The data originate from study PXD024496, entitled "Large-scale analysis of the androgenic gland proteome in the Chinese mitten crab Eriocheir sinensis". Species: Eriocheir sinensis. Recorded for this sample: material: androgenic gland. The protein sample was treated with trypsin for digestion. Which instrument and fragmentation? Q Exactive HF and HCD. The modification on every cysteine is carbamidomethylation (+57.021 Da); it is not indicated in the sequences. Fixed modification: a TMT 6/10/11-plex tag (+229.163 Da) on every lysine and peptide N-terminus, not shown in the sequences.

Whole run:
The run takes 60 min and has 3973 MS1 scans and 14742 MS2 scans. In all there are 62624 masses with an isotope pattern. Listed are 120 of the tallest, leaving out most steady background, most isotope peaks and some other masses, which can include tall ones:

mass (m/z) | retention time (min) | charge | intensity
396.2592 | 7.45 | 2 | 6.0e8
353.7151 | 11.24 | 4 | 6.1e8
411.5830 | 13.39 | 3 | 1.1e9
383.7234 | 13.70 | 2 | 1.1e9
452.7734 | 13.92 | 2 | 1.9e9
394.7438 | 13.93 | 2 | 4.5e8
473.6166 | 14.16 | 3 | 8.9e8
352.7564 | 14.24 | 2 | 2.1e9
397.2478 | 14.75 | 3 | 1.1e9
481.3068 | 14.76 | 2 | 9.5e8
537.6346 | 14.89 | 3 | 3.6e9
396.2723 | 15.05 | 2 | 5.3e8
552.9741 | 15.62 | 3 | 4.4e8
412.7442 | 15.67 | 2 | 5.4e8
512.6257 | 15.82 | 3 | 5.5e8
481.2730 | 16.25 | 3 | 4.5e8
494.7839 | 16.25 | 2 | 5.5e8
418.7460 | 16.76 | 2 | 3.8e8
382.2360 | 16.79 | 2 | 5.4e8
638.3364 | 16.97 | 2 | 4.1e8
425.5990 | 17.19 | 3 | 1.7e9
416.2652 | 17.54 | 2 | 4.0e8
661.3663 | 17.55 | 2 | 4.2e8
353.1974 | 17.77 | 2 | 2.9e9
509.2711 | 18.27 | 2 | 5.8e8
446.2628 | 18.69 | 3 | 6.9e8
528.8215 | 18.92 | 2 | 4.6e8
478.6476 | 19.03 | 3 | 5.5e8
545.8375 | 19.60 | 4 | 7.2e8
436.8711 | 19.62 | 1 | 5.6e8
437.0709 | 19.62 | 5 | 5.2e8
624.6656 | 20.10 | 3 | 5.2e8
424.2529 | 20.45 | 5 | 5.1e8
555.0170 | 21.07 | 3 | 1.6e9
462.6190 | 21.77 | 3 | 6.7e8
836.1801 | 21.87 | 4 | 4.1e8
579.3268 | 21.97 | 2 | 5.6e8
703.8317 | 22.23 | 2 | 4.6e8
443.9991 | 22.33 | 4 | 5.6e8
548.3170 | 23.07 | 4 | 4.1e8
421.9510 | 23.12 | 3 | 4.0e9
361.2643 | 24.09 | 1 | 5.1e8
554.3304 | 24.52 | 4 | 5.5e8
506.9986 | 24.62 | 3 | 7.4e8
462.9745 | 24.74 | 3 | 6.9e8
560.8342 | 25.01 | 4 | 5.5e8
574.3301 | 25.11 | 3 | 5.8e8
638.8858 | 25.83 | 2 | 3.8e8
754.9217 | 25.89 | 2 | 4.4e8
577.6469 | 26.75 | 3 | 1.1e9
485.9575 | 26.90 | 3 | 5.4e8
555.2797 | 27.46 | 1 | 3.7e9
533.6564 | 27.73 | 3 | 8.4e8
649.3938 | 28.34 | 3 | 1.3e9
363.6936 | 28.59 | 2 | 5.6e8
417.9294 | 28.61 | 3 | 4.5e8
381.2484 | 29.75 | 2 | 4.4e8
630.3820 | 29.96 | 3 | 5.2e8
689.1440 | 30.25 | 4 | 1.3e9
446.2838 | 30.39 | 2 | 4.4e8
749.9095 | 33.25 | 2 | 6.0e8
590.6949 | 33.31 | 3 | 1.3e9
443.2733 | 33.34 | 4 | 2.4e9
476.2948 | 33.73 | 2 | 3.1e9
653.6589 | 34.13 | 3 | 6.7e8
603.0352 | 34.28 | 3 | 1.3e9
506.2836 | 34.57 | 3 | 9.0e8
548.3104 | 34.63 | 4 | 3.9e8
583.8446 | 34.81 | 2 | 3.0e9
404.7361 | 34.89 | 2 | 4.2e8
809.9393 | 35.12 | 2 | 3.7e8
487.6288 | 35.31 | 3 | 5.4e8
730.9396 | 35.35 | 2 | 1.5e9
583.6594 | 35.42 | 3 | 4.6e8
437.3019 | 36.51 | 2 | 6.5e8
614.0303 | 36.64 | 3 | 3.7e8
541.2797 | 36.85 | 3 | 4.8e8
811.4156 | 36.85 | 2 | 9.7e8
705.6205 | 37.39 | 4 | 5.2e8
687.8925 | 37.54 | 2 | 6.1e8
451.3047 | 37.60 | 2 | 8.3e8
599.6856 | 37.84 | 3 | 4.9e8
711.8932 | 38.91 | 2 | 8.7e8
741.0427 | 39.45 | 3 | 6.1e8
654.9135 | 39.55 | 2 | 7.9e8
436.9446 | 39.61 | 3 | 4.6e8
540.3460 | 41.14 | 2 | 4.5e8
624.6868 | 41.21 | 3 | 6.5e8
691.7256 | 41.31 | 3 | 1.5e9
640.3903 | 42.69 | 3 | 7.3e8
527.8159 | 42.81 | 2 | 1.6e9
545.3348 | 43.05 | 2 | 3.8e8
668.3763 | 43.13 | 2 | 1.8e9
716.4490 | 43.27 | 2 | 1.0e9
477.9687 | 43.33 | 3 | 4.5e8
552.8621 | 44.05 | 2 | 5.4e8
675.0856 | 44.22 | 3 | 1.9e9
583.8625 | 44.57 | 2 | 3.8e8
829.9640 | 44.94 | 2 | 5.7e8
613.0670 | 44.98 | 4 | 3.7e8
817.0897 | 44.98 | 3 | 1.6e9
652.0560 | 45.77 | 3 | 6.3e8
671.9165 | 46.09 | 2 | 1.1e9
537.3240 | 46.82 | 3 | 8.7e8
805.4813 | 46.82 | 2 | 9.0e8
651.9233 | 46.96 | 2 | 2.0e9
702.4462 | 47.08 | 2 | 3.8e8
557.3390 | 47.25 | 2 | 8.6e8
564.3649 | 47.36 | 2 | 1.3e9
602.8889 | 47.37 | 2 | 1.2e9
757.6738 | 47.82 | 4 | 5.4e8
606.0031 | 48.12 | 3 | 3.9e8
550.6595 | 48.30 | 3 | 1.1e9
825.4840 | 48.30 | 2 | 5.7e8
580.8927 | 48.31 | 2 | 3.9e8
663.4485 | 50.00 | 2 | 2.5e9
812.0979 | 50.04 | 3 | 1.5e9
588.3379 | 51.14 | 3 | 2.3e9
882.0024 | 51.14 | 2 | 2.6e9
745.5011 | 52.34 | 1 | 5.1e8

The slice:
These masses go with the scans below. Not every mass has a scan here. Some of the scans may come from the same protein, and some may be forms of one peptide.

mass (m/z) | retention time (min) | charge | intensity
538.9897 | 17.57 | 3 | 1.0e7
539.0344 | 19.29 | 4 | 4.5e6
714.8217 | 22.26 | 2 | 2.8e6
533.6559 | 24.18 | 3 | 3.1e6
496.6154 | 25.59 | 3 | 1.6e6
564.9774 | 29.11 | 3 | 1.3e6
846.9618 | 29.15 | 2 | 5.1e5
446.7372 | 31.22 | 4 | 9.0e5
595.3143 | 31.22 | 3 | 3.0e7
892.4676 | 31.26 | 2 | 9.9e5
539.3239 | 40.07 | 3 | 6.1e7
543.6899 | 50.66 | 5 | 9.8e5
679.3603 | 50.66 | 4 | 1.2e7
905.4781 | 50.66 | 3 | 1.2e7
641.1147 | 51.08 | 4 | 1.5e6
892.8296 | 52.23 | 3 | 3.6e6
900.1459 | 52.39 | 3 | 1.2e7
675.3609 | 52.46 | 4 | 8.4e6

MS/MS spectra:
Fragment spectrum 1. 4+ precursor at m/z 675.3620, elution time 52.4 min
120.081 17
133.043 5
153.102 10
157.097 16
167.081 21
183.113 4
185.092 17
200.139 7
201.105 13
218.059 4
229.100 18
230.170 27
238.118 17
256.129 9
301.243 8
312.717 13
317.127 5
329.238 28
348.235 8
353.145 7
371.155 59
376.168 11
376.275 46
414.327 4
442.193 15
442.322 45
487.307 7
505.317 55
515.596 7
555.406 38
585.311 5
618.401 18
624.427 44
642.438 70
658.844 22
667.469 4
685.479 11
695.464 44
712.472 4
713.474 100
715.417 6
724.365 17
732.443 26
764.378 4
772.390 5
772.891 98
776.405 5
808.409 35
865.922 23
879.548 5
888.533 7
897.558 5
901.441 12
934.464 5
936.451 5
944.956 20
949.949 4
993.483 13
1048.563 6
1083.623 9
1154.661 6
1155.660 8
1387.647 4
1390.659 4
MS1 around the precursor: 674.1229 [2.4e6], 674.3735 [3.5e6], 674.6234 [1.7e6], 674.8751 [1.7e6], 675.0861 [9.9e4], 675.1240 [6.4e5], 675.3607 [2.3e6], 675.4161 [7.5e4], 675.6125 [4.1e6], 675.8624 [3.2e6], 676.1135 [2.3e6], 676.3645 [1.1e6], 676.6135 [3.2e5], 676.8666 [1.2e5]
Peptide candidates: no confident match

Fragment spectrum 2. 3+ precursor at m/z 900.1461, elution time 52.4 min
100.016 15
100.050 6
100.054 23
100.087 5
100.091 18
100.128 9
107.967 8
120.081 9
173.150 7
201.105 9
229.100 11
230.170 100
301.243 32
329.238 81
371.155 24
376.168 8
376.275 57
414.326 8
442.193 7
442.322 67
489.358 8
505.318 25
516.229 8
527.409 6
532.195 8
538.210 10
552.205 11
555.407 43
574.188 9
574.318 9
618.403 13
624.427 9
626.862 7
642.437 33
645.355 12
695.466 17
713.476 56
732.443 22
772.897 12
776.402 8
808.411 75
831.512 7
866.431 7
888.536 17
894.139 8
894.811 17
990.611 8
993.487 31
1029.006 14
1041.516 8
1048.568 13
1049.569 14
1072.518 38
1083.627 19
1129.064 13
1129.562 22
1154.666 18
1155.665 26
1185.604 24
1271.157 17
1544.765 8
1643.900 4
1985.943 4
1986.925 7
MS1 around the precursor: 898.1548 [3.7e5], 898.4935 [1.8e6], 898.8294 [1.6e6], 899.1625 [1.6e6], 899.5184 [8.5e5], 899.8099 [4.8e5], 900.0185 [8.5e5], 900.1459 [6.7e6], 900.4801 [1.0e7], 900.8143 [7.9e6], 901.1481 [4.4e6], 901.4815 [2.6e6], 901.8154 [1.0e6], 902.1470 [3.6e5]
Peptide candidates: unknown

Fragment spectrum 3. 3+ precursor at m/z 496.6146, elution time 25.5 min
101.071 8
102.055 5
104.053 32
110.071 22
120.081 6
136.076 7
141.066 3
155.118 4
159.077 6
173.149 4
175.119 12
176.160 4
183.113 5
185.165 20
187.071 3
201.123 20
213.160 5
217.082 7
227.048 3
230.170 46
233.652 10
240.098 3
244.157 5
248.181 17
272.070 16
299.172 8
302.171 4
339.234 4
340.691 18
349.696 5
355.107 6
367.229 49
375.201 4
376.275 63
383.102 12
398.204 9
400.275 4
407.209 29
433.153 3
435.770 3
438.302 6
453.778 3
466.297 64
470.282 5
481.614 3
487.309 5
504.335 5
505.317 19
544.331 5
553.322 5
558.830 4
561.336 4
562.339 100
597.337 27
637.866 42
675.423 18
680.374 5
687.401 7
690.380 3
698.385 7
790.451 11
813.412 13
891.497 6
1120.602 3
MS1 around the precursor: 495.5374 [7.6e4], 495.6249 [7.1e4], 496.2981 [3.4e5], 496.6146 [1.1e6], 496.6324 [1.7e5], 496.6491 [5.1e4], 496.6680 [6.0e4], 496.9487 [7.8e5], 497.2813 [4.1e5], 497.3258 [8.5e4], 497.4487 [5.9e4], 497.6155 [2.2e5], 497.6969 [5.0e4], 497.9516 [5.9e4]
Peptide candidates: {"HVMTN[Deamidated]LGEK": "secure"}
Assigned peaks: 102.055 -> immonium E, 104.053 -> immonium M, 110.071 -> immonium H, 159.077 -> internal GE-28, 187.071 -> internal GE, 217.082 -> internal TN[Deamidated], 230.170 -> intact tag, 233.652 -> b2(2+), 244.157 -> y2-18(2+), 299.172 -> b3(2+), 339.234 -> a1, 340.691 -> b4-18(2+), 349.696 -> b4(2+), 367.229 -> b1, 376.275 -> y1, 398.204 -> b5-18(2+), 407.209 -> b5(2+), 438.302 -> a2, 466.297 -> b2, 487.309 -> y2-18, 505.317 -> y2, 544.331 -> y3-18, 562.339 -> y3, 597.337 -> b3, 675.423 -> y4, 680.374 -> b4-18, 698.385 -> b4, 790.451 -> y5, 813.412 -> b5, 891.497 -> y6

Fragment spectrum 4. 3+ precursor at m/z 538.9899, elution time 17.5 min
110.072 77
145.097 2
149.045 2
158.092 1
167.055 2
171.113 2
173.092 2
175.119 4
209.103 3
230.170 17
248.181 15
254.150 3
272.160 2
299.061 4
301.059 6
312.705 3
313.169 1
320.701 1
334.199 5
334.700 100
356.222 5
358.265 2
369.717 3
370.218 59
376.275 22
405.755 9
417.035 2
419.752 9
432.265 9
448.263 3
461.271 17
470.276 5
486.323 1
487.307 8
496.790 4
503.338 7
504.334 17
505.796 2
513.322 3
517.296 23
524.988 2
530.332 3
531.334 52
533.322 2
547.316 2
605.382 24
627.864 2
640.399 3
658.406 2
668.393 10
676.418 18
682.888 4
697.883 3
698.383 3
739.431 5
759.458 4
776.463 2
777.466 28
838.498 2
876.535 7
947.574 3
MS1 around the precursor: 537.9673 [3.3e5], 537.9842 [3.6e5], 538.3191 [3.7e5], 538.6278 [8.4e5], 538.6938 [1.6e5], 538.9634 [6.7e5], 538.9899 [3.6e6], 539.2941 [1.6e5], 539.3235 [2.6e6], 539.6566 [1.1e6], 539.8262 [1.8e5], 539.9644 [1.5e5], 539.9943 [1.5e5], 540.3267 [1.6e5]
Peptide candidates: {"TTVHAVTATQK": "secure"}
Assigned peaks: 110.072 -> immonium H, 145.097 -> internal TA-28, 171.113 -> internal AV, 173.092 -> internal TA, 209.103 -> internal HA, 230.170 -> intact tag, 254.150 -> internal AVT-18, 272.160 -> internal AVT, 334.700 -> b4(2+), 358.265 -> y1-18, 370.218 -> b5(2+), 376.275 -> y1, 419.752 -> b6(2+), 432.265 -> b2, 461.271 -> b7-18(2+), 470.276 -> b7(2+), 486.323 -> y2-18, 487.307 -> y2-17, 496.790 -> b8-18(2+), 503.338 -> a3, 504.334 -> y2, 505.796 -> b8(2+), 513.322 -> b3-18, 531.334 -> b3, 547.316 -> b9-18(2+), 605.382 -> y3, 640.399 -> a4, 658.406 -> y4-18, 668.393 -> b4, 676.418 -> y4, 739.431 -> b5, 759.458 -> y5-18, 777.466 -> y5, 838.498 -> b6, 876.535 -> y6, 947.574 -> y7

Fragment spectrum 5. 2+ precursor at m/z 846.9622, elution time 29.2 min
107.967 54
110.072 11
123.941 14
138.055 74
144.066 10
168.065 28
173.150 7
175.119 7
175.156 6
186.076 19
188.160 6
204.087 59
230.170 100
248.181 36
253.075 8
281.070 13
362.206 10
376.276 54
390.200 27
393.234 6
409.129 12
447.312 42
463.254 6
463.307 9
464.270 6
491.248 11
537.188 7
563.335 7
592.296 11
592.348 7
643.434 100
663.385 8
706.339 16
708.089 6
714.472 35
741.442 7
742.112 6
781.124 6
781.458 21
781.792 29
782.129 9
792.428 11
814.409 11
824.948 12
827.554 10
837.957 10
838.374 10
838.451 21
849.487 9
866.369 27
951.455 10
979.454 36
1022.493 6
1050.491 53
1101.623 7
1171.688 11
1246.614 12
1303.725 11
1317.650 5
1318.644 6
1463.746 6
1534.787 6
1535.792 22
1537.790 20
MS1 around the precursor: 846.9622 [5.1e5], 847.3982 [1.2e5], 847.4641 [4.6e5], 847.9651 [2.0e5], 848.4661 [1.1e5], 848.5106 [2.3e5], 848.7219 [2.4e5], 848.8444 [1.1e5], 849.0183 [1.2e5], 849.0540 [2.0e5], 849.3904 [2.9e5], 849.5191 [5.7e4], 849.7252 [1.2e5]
Peptide candidates: {"CTTNCLAPVAK": "secure"}
Assigned peaks: 230.170 -> intact tag, 362.206 -> a1, 376.276 -> y1, 390.200 -> b1, 447.312 -> y2, 463.254 -> a2, 491.248 -> b2, 592.296 -> b3, 643.434 -> y4, 706.339 -> b4, 714.472 -> y5, 827.554 -> y6, 837.957 -> prec-18(2+), 838.374 -> a5, 838.451 -> prec-17(2+), 866.369 -> b5, 951.455 -> a6, 979.454 -> b6, 1022.493 -> a7, 1050.491 -> b7, 1101.623 -> y8, 1246.614 -> b9, 1303.725 -> y10, 1317.650 -> b10, 1318.644 -> b10 iso1

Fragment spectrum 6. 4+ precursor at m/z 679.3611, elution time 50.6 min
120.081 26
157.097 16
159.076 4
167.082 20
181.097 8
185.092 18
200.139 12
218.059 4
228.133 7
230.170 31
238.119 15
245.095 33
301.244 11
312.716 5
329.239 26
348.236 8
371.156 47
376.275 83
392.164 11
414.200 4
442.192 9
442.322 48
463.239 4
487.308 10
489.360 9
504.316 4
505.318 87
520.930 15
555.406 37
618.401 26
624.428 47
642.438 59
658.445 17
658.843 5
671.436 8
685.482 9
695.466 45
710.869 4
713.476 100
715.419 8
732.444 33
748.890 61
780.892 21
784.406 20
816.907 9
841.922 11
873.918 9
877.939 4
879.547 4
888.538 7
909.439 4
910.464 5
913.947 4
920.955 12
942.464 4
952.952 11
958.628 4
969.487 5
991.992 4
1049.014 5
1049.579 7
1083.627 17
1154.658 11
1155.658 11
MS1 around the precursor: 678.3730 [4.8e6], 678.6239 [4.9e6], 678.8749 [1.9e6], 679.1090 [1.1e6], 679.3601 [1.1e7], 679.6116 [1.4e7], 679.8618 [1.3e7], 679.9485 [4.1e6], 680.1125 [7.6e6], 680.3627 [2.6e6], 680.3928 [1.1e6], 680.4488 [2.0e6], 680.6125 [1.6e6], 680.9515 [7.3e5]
Peptide candidates: none found

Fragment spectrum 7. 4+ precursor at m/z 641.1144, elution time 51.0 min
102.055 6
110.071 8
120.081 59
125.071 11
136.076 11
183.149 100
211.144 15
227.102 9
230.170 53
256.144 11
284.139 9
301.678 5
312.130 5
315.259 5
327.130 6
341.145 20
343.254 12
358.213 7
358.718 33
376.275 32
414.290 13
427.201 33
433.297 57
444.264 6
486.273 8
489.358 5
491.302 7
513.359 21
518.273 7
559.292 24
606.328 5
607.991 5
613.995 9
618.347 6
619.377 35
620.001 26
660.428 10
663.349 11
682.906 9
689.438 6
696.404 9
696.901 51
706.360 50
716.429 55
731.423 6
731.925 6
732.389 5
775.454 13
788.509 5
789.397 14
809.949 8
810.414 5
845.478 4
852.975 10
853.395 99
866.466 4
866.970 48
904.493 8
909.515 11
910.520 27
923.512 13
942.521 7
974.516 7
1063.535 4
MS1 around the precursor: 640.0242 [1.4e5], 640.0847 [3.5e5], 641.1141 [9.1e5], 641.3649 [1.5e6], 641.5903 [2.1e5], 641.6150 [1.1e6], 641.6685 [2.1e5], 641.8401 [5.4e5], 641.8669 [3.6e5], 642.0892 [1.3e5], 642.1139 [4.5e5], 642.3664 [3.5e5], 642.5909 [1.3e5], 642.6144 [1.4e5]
Peptide candidates: {"IAVFN[Deamidated]EMKPENIPWGK": "secure"}
Assigned peaks: 102.055 -> immonium E, 120.081 -> immonium F, 183.149 -> internal IP-28, 211.144 -> internal IP, 227.102 -> internal PE, 230.170 -> intact tag, 256.144 -> internal PW-28, 284.139 -> internal PW, 301.678 -> y3-17(2+), 315.259 -> a1, 341.145 -> internal PEN, 343.254 -> b1, 358.718 -> y4(2+), 376.275 -> y1, 414.290 -> b2, 433.297 -> y2, 513.359 -> b3, 618.347 -> internal EMK, 619.377 -> y3, 660.428 -> b4, 696.901 -> b8(2+), 716.429 -> y4, 775.454 -> b5, 809.949 -> b10(2+), 866.970 -> b11(2+), 904.493 -> b6, 923.512 -> b12(2+)

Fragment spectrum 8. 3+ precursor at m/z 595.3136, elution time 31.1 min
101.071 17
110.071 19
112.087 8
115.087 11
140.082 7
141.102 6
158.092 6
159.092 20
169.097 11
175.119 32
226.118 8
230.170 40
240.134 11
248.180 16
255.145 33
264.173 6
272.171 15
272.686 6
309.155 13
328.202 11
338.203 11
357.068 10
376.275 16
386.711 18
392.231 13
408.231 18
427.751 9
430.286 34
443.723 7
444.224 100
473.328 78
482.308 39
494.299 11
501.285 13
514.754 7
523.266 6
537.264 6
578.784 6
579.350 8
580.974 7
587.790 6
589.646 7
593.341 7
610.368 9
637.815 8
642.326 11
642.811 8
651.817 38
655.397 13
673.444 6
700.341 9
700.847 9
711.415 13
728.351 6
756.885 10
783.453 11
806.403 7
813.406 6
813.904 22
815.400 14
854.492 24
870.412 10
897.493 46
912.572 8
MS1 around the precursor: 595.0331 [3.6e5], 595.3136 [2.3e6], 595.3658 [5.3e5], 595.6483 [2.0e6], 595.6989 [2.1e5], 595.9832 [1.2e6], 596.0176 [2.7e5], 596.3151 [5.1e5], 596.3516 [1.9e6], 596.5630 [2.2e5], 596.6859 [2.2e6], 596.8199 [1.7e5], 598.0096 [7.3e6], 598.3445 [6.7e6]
Peptide candidates: {"VGDRDDWTQPLPR": "secure"}
Assigned peaks: 101.071 -> immonium Q, 112.087 -> immonium R-17, 158.092 -> y1-17, 159.092 -> immonium W, 175.119 -> y1, 226.118 -> internal QP, 230.170 -> intact tag, 255.145 -> y2-17, 272.171 -> y2, 386.711 -> b5(2+), 444.224 -> b6(2+), 482.308 -> y4, 501.285 -> b3, 537.264 -> b7(2+), 578.784 -> b8-18(2+), 587.790 -> b8(2+), 593.341 -> y5-17, 610.368 -> y5, 642.326 -> y10(2+), 642.811 -> b9-18(2+), 651.817 -> b9(2+), 700.341 -> b10(2+), 700.847 -> b10(2+) iso1, 711.415 -> y6, 728.351 -> y12(2+), 756.885 -> b11(2+), 870.412 -> b6-17, 897.493 -> y7

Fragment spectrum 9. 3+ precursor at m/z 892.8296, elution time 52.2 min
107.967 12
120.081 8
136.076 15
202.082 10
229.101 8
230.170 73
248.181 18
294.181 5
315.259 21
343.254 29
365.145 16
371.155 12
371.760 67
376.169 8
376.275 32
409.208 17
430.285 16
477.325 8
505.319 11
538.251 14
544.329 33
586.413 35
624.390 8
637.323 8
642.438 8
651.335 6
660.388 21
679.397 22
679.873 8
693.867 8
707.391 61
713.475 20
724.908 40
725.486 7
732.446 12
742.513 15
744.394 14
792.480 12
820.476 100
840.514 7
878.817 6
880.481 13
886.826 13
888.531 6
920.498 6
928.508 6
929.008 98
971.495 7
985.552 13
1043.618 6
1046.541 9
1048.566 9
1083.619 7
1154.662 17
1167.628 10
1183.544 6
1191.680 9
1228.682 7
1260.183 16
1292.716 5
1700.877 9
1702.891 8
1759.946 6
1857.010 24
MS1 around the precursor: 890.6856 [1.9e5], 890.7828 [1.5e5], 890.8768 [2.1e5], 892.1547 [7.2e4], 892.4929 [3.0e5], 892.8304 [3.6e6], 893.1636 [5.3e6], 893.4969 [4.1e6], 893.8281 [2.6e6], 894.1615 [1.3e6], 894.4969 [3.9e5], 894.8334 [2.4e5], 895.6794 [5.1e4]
Peptide candidates: {"VIISAPSADAPMFVCGVNLEK": "probable"}
Assigned peaks: 120.081 -> immonium F, 230.170 -> intact tag, 376.275 -> y1, 505.319 -> y2, 642.438 -> b4, 713.475 -> b5, 732.446 -> y4, 886.826 -> prec-18(3+), 888.531 -> y6, 1048.566 -> y7, 1083.619 -> b9, 1154.662 -> b10

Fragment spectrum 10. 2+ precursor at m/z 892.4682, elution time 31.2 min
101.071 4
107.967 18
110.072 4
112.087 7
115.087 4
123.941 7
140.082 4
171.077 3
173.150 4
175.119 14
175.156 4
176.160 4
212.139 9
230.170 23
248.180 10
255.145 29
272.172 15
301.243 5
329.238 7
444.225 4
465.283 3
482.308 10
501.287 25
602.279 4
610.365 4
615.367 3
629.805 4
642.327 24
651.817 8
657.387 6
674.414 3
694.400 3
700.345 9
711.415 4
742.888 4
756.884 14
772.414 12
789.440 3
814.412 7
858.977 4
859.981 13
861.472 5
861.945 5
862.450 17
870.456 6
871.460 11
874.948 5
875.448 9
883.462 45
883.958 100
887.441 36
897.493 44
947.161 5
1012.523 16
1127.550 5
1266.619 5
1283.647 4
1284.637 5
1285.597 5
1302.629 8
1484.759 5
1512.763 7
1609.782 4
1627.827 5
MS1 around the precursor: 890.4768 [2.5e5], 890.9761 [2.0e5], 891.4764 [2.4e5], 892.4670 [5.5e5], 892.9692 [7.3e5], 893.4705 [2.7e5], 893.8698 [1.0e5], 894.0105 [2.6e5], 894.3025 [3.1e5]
The same neutral mass as scan 8, in a different charge state and at about the same time. The peaks in common include that scan's b11(2+), y1, y2, y4, y5, y6, y7 and y10(2+).
Peptide candidates: {"VGDRDDWTQPLPR": "secure"}
Assigned peaks: 101.071 -> immonium Q, 112.087 -> immonium R-17, 175.119 -> y1, 230.170 -> intact tag, 255.145 -> y2-17, 272.172 -> y2, 301.243 -> a1, 329.238 -> b1, 444.225 -> b6(2+), 465.283 -> y4-17, 482.308 -> y4, 501.287 -> b3, 610.365 -> y5, 642.327 -> y10(2+), 651.817 -> b9(2+), 657.387 -> b4, 700.345 -> b10(2+), 711.415 -> y6, 756.884 -> b11(2+), 772.414 -> b5, 883.462 -> prec-18(2+), 883.958 -> prec-17(2+), 887.441 -> b6, 897.493 -> y7, 1012.523 -> y8, 1127.550 -> y9, 1266.619 -> y10-17, 1283.647 -> y10, 1285.597 -> b9-17, 1302.629 -> b9, 1484.759 -> a11, 1512.763 -> b11

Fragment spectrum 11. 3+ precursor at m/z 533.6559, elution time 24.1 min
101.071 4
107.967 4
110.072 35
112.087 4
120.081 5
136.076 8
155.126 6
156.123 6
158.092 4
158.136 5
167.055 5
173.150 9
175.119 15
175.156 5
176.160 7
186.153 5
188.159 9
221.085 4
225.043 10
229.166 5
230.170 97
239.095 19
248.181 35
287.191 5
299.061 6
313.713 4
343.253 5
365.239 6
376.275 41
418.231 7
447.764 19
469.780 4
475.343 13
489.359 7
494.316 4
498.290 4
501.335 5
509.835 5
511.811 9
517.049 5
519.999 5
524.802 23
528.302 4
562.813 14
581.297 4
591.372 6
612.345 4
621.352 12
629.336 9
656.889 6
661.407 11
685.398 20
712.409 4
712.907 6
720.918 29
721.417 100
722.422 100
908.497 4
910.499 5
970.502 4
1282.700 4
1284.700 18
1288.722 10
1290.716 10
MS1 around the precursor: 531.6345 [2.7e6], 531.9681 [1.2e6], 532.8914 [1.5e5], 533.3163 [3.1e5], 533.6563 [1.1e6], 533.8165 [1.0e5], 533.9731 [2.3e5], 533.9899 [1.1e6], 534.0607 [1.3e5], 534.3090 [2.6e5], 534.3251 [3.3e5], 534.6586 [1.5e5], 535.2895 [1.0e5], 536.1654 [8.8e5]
Peptide candidates: {"GMYKGEVK": "secure"}
Assigned peaks: 136.076 -> immonium Y, 230.170 -> intact tag, 287.191 -> b1, 376.275 -> y1, 418.231 -> b2, 469.780 -> b4(2+), 475.343 -> y2, 498.290 -> b5(2+), 509.835 -> y5(2+), 562.813 -> b6(2+), 581.297 -> b3, 591.372 -> y6(2+), 612.345 -> b7(2+), 656.889 -> y7(2+), 661.407 -> y4

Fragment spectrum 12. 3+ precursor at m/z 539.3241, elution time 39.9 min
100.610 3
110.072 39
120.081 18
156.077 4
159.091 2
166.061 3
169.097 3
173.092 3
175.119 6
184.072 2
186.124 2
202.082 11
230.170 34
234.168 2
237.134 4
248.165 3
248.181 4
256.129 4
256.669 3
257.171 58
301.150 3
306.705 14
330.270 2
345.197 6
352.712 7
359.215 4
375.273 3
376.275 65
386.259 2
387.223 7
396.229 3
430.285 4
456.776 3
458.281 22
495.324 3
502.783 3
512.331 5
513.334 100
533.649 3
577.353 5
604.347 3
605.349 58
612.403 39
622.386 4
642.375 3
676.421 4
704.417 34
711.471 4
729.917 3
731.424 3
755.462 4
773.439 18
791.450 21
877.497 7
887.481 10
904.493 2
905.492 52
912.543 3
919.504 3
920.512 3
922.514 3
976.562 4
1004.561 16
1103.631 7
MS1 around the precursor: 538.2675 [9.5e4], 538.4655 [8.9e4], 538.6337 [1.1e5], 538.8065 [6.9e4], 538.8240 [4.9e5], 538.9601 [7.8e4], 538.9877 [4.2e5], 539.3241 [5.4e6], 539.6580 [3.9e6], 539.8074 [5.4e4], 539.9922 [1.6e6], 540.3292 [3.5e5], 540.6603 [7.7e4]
Peptide candidates: {"DLVELLQEAK": "favoured"}
Assigned peaks: 230.170 -> intact tag, 345.197 -> b1, 352.712 -> y4(2+), 376.275 -> y1, 430.285 -> a2, 458.281 -> b2, 533.649 -> prec-17(3+), 704.417 -> y4

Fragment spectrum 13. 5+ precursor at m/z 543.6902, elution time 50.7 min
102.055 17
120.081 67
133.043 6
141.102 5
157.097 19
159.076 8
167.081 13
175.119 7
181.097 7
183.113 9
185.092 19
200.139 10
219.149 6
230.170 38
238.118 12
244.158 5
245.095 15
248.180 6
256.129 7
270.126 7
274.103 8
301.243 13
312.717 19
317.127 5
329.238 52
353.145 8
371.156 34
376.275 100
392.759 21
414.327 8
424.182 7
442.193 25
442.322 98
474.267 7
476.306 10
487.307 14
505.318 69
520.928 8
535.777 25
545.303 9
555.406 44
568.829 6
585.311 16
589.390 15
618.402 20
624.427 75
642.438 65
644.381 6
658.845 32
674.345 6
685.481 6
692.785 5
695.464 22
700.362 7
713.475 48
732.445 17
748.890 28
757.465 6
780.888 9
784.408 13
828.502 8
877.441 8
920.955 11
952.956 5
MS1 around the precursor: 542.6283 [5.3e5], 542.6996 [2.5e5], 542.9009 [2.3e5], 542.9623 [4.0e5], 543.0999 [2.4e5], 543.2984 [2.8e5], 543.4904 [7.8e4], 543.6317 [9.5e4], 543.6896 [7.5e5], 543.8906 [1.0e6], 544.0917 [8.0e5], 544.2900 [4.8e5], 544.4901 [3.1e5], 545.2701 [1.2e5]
Peptide candidates: no reliable match

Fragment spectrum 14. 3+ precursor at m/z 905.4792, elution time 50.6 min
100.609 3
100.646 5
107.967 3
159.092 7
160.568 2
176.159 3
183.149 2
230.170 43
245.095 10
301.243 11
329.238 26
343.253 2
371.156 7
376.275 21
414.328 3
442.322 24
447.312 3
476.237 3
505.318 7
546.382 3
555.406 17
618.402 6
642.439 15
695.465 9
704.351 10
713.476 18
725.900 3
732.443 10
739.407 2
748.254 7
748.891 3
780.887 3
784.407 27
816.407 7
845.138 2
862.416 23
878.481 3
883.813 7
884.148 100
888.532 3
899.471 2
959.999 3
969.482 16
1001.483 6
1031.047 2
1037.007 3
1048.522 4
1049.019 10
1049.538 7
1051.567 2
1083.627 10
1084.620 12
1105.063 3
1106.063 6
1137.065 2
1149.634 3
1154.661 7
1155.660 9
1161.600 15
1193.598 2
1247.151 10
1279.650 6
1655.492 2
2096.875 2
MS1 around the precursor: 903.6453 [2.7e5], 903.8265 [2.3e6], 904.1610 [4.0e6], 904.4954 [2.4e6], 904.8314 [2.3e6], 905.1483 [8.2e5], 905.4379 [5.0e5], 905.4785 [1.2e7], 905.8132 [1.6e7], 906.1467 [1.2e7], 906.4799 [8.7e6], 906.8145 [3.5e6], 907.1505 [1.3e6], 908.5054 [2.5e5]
Peptide candidates: no confident match

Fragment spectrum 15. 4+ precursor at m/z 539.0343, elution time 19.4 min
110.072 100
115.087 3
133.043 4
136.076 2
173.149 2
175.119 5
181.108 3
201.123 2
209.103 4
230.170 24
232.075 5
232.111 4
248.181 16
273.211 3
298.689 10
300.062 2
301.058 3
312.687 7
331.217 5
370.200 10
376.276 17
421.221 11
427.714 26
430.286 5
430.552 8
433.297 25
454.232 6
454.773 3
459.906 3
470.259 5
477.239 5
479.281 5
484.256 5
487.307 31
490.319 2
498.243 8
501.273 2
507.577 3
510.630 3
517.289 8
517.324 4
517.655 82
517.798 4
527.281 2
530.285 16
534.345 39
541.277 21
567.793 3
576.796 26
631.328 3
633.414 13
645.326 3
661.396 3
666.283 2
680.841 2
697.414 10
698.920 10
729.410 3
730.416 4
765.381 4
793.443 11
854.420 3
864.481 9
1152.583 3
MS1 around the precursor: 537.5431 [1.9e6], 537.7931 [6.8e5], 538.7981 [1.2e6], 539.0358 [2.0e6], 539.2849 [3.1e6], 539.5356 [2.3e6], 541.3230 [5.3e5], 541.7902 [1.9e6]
Peptide candidates: {"TVGHDDINAHACVTGK": "secure"}
Assigned peaks: 110.072 -> immonium H, 133.043 -> immonium C(cam), 181.108 -> internal AH-28, 201.123 -> internal VT, 209.103 -> internal AH, 230.170 -> intact tag, 232.075 -> internal AC, 312.687 -> b4(2+), 331.217 -> b1, 370.200 -> b5(2+), 376.276 -> y1, 427.714 -> b6(2+), 430.286 -> b2, 430.552 -> b10(3+), 433.297 -> y2, 454.232 -> b11(3+), 484.256 -> b7(2+), 487.307 -> b3, 501.273 -> y7(2+), 507.577 -> b12(3+), 534.345 -> y3, 541.277 -> b8(2+), 567.793 -> b9-18(2+), 576.796 -> b9(2+), 633.414 -> y4, 645.326 -> b10(2+), 680.841 -> b11(2+), 765.381 -> y12(2+), 793.443 -> y5, 854.420 -> b6, 864.481 -> y6, 1152.583 -> b9

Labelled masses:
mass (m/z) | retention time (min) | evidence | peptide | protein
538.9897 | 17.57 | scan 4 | TTVHAVTATQK | Glyceraldehyde-3-phosphate dehydrogenase (D7RF64)
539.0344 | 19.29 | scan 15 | TVGHDDINAHACVTGK | glutamate dehydrogenase [NAD(P)(+)] (G3M5H4)
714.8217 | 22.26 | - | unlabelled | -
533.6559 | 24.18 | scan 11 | GMYKGEVK | Glyceraldehyde-3-phosphate dehydrogenase (D7RF64)
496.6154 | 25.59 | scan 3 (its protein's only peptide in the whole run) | HVMTN[Deamidated]LGEK | Calmodulin (A0A075F404) (rests on one peptide)
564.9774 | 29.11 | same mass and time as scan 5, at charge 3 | CTTNCLAPVAK | Glyceraldehyde-3-phosphate dehydrogenase (D7RF64)
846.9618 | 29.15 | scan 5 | CTTNCLAPVAK | Glyceraldehyde-3-phosphate dehydrogenase (D7RF64)
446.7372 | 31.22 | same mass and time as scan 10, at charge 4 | VGDRDDWTQPLPR | RNA helicase (A0A2H4DJZ2)
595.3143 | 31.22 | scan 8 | VGDRDDWTQPLPR | RNA helicase (A0A2H4DJZ2)
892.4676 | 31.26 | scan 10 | VGDRDDWTQPLPR | RNA helicase (A0A2H4DJZ2)
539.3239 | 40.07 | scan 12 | DLVELLQEAK (uncertain) | RNA helicase (A0A2H4DJZ2), if the peptide is right
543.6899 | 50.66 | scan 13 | unlabelled | -
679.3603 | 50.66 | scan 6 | unlabelled | -
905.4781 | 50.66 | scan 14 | unlabelled | -
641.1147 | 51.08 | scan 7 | IAVFN[Deamidated]EMKPENIPWGK | Glyceraldehyde-3-phosphate dehydrogenase (D7RF64)
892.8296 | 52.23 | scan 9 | VIISAPSADAPMFVCGVNLEK | Glyceraldehyde-3-phosphate dehydrogenase (D7RF64)
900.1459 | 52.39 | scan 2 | unlabelled | -
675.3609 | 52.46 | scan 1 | unlabelled | -

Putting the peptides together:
- Scans 4, 5, 7, 9 and 11: 5 peptides of Glyceraldehyde-3-phosphate dehydrogenase (D7RF64, Eriocheir sinensis). These scans cover residues 51-58, 71-86, 116-136, 149-159 and 173-183 of its 333 residues.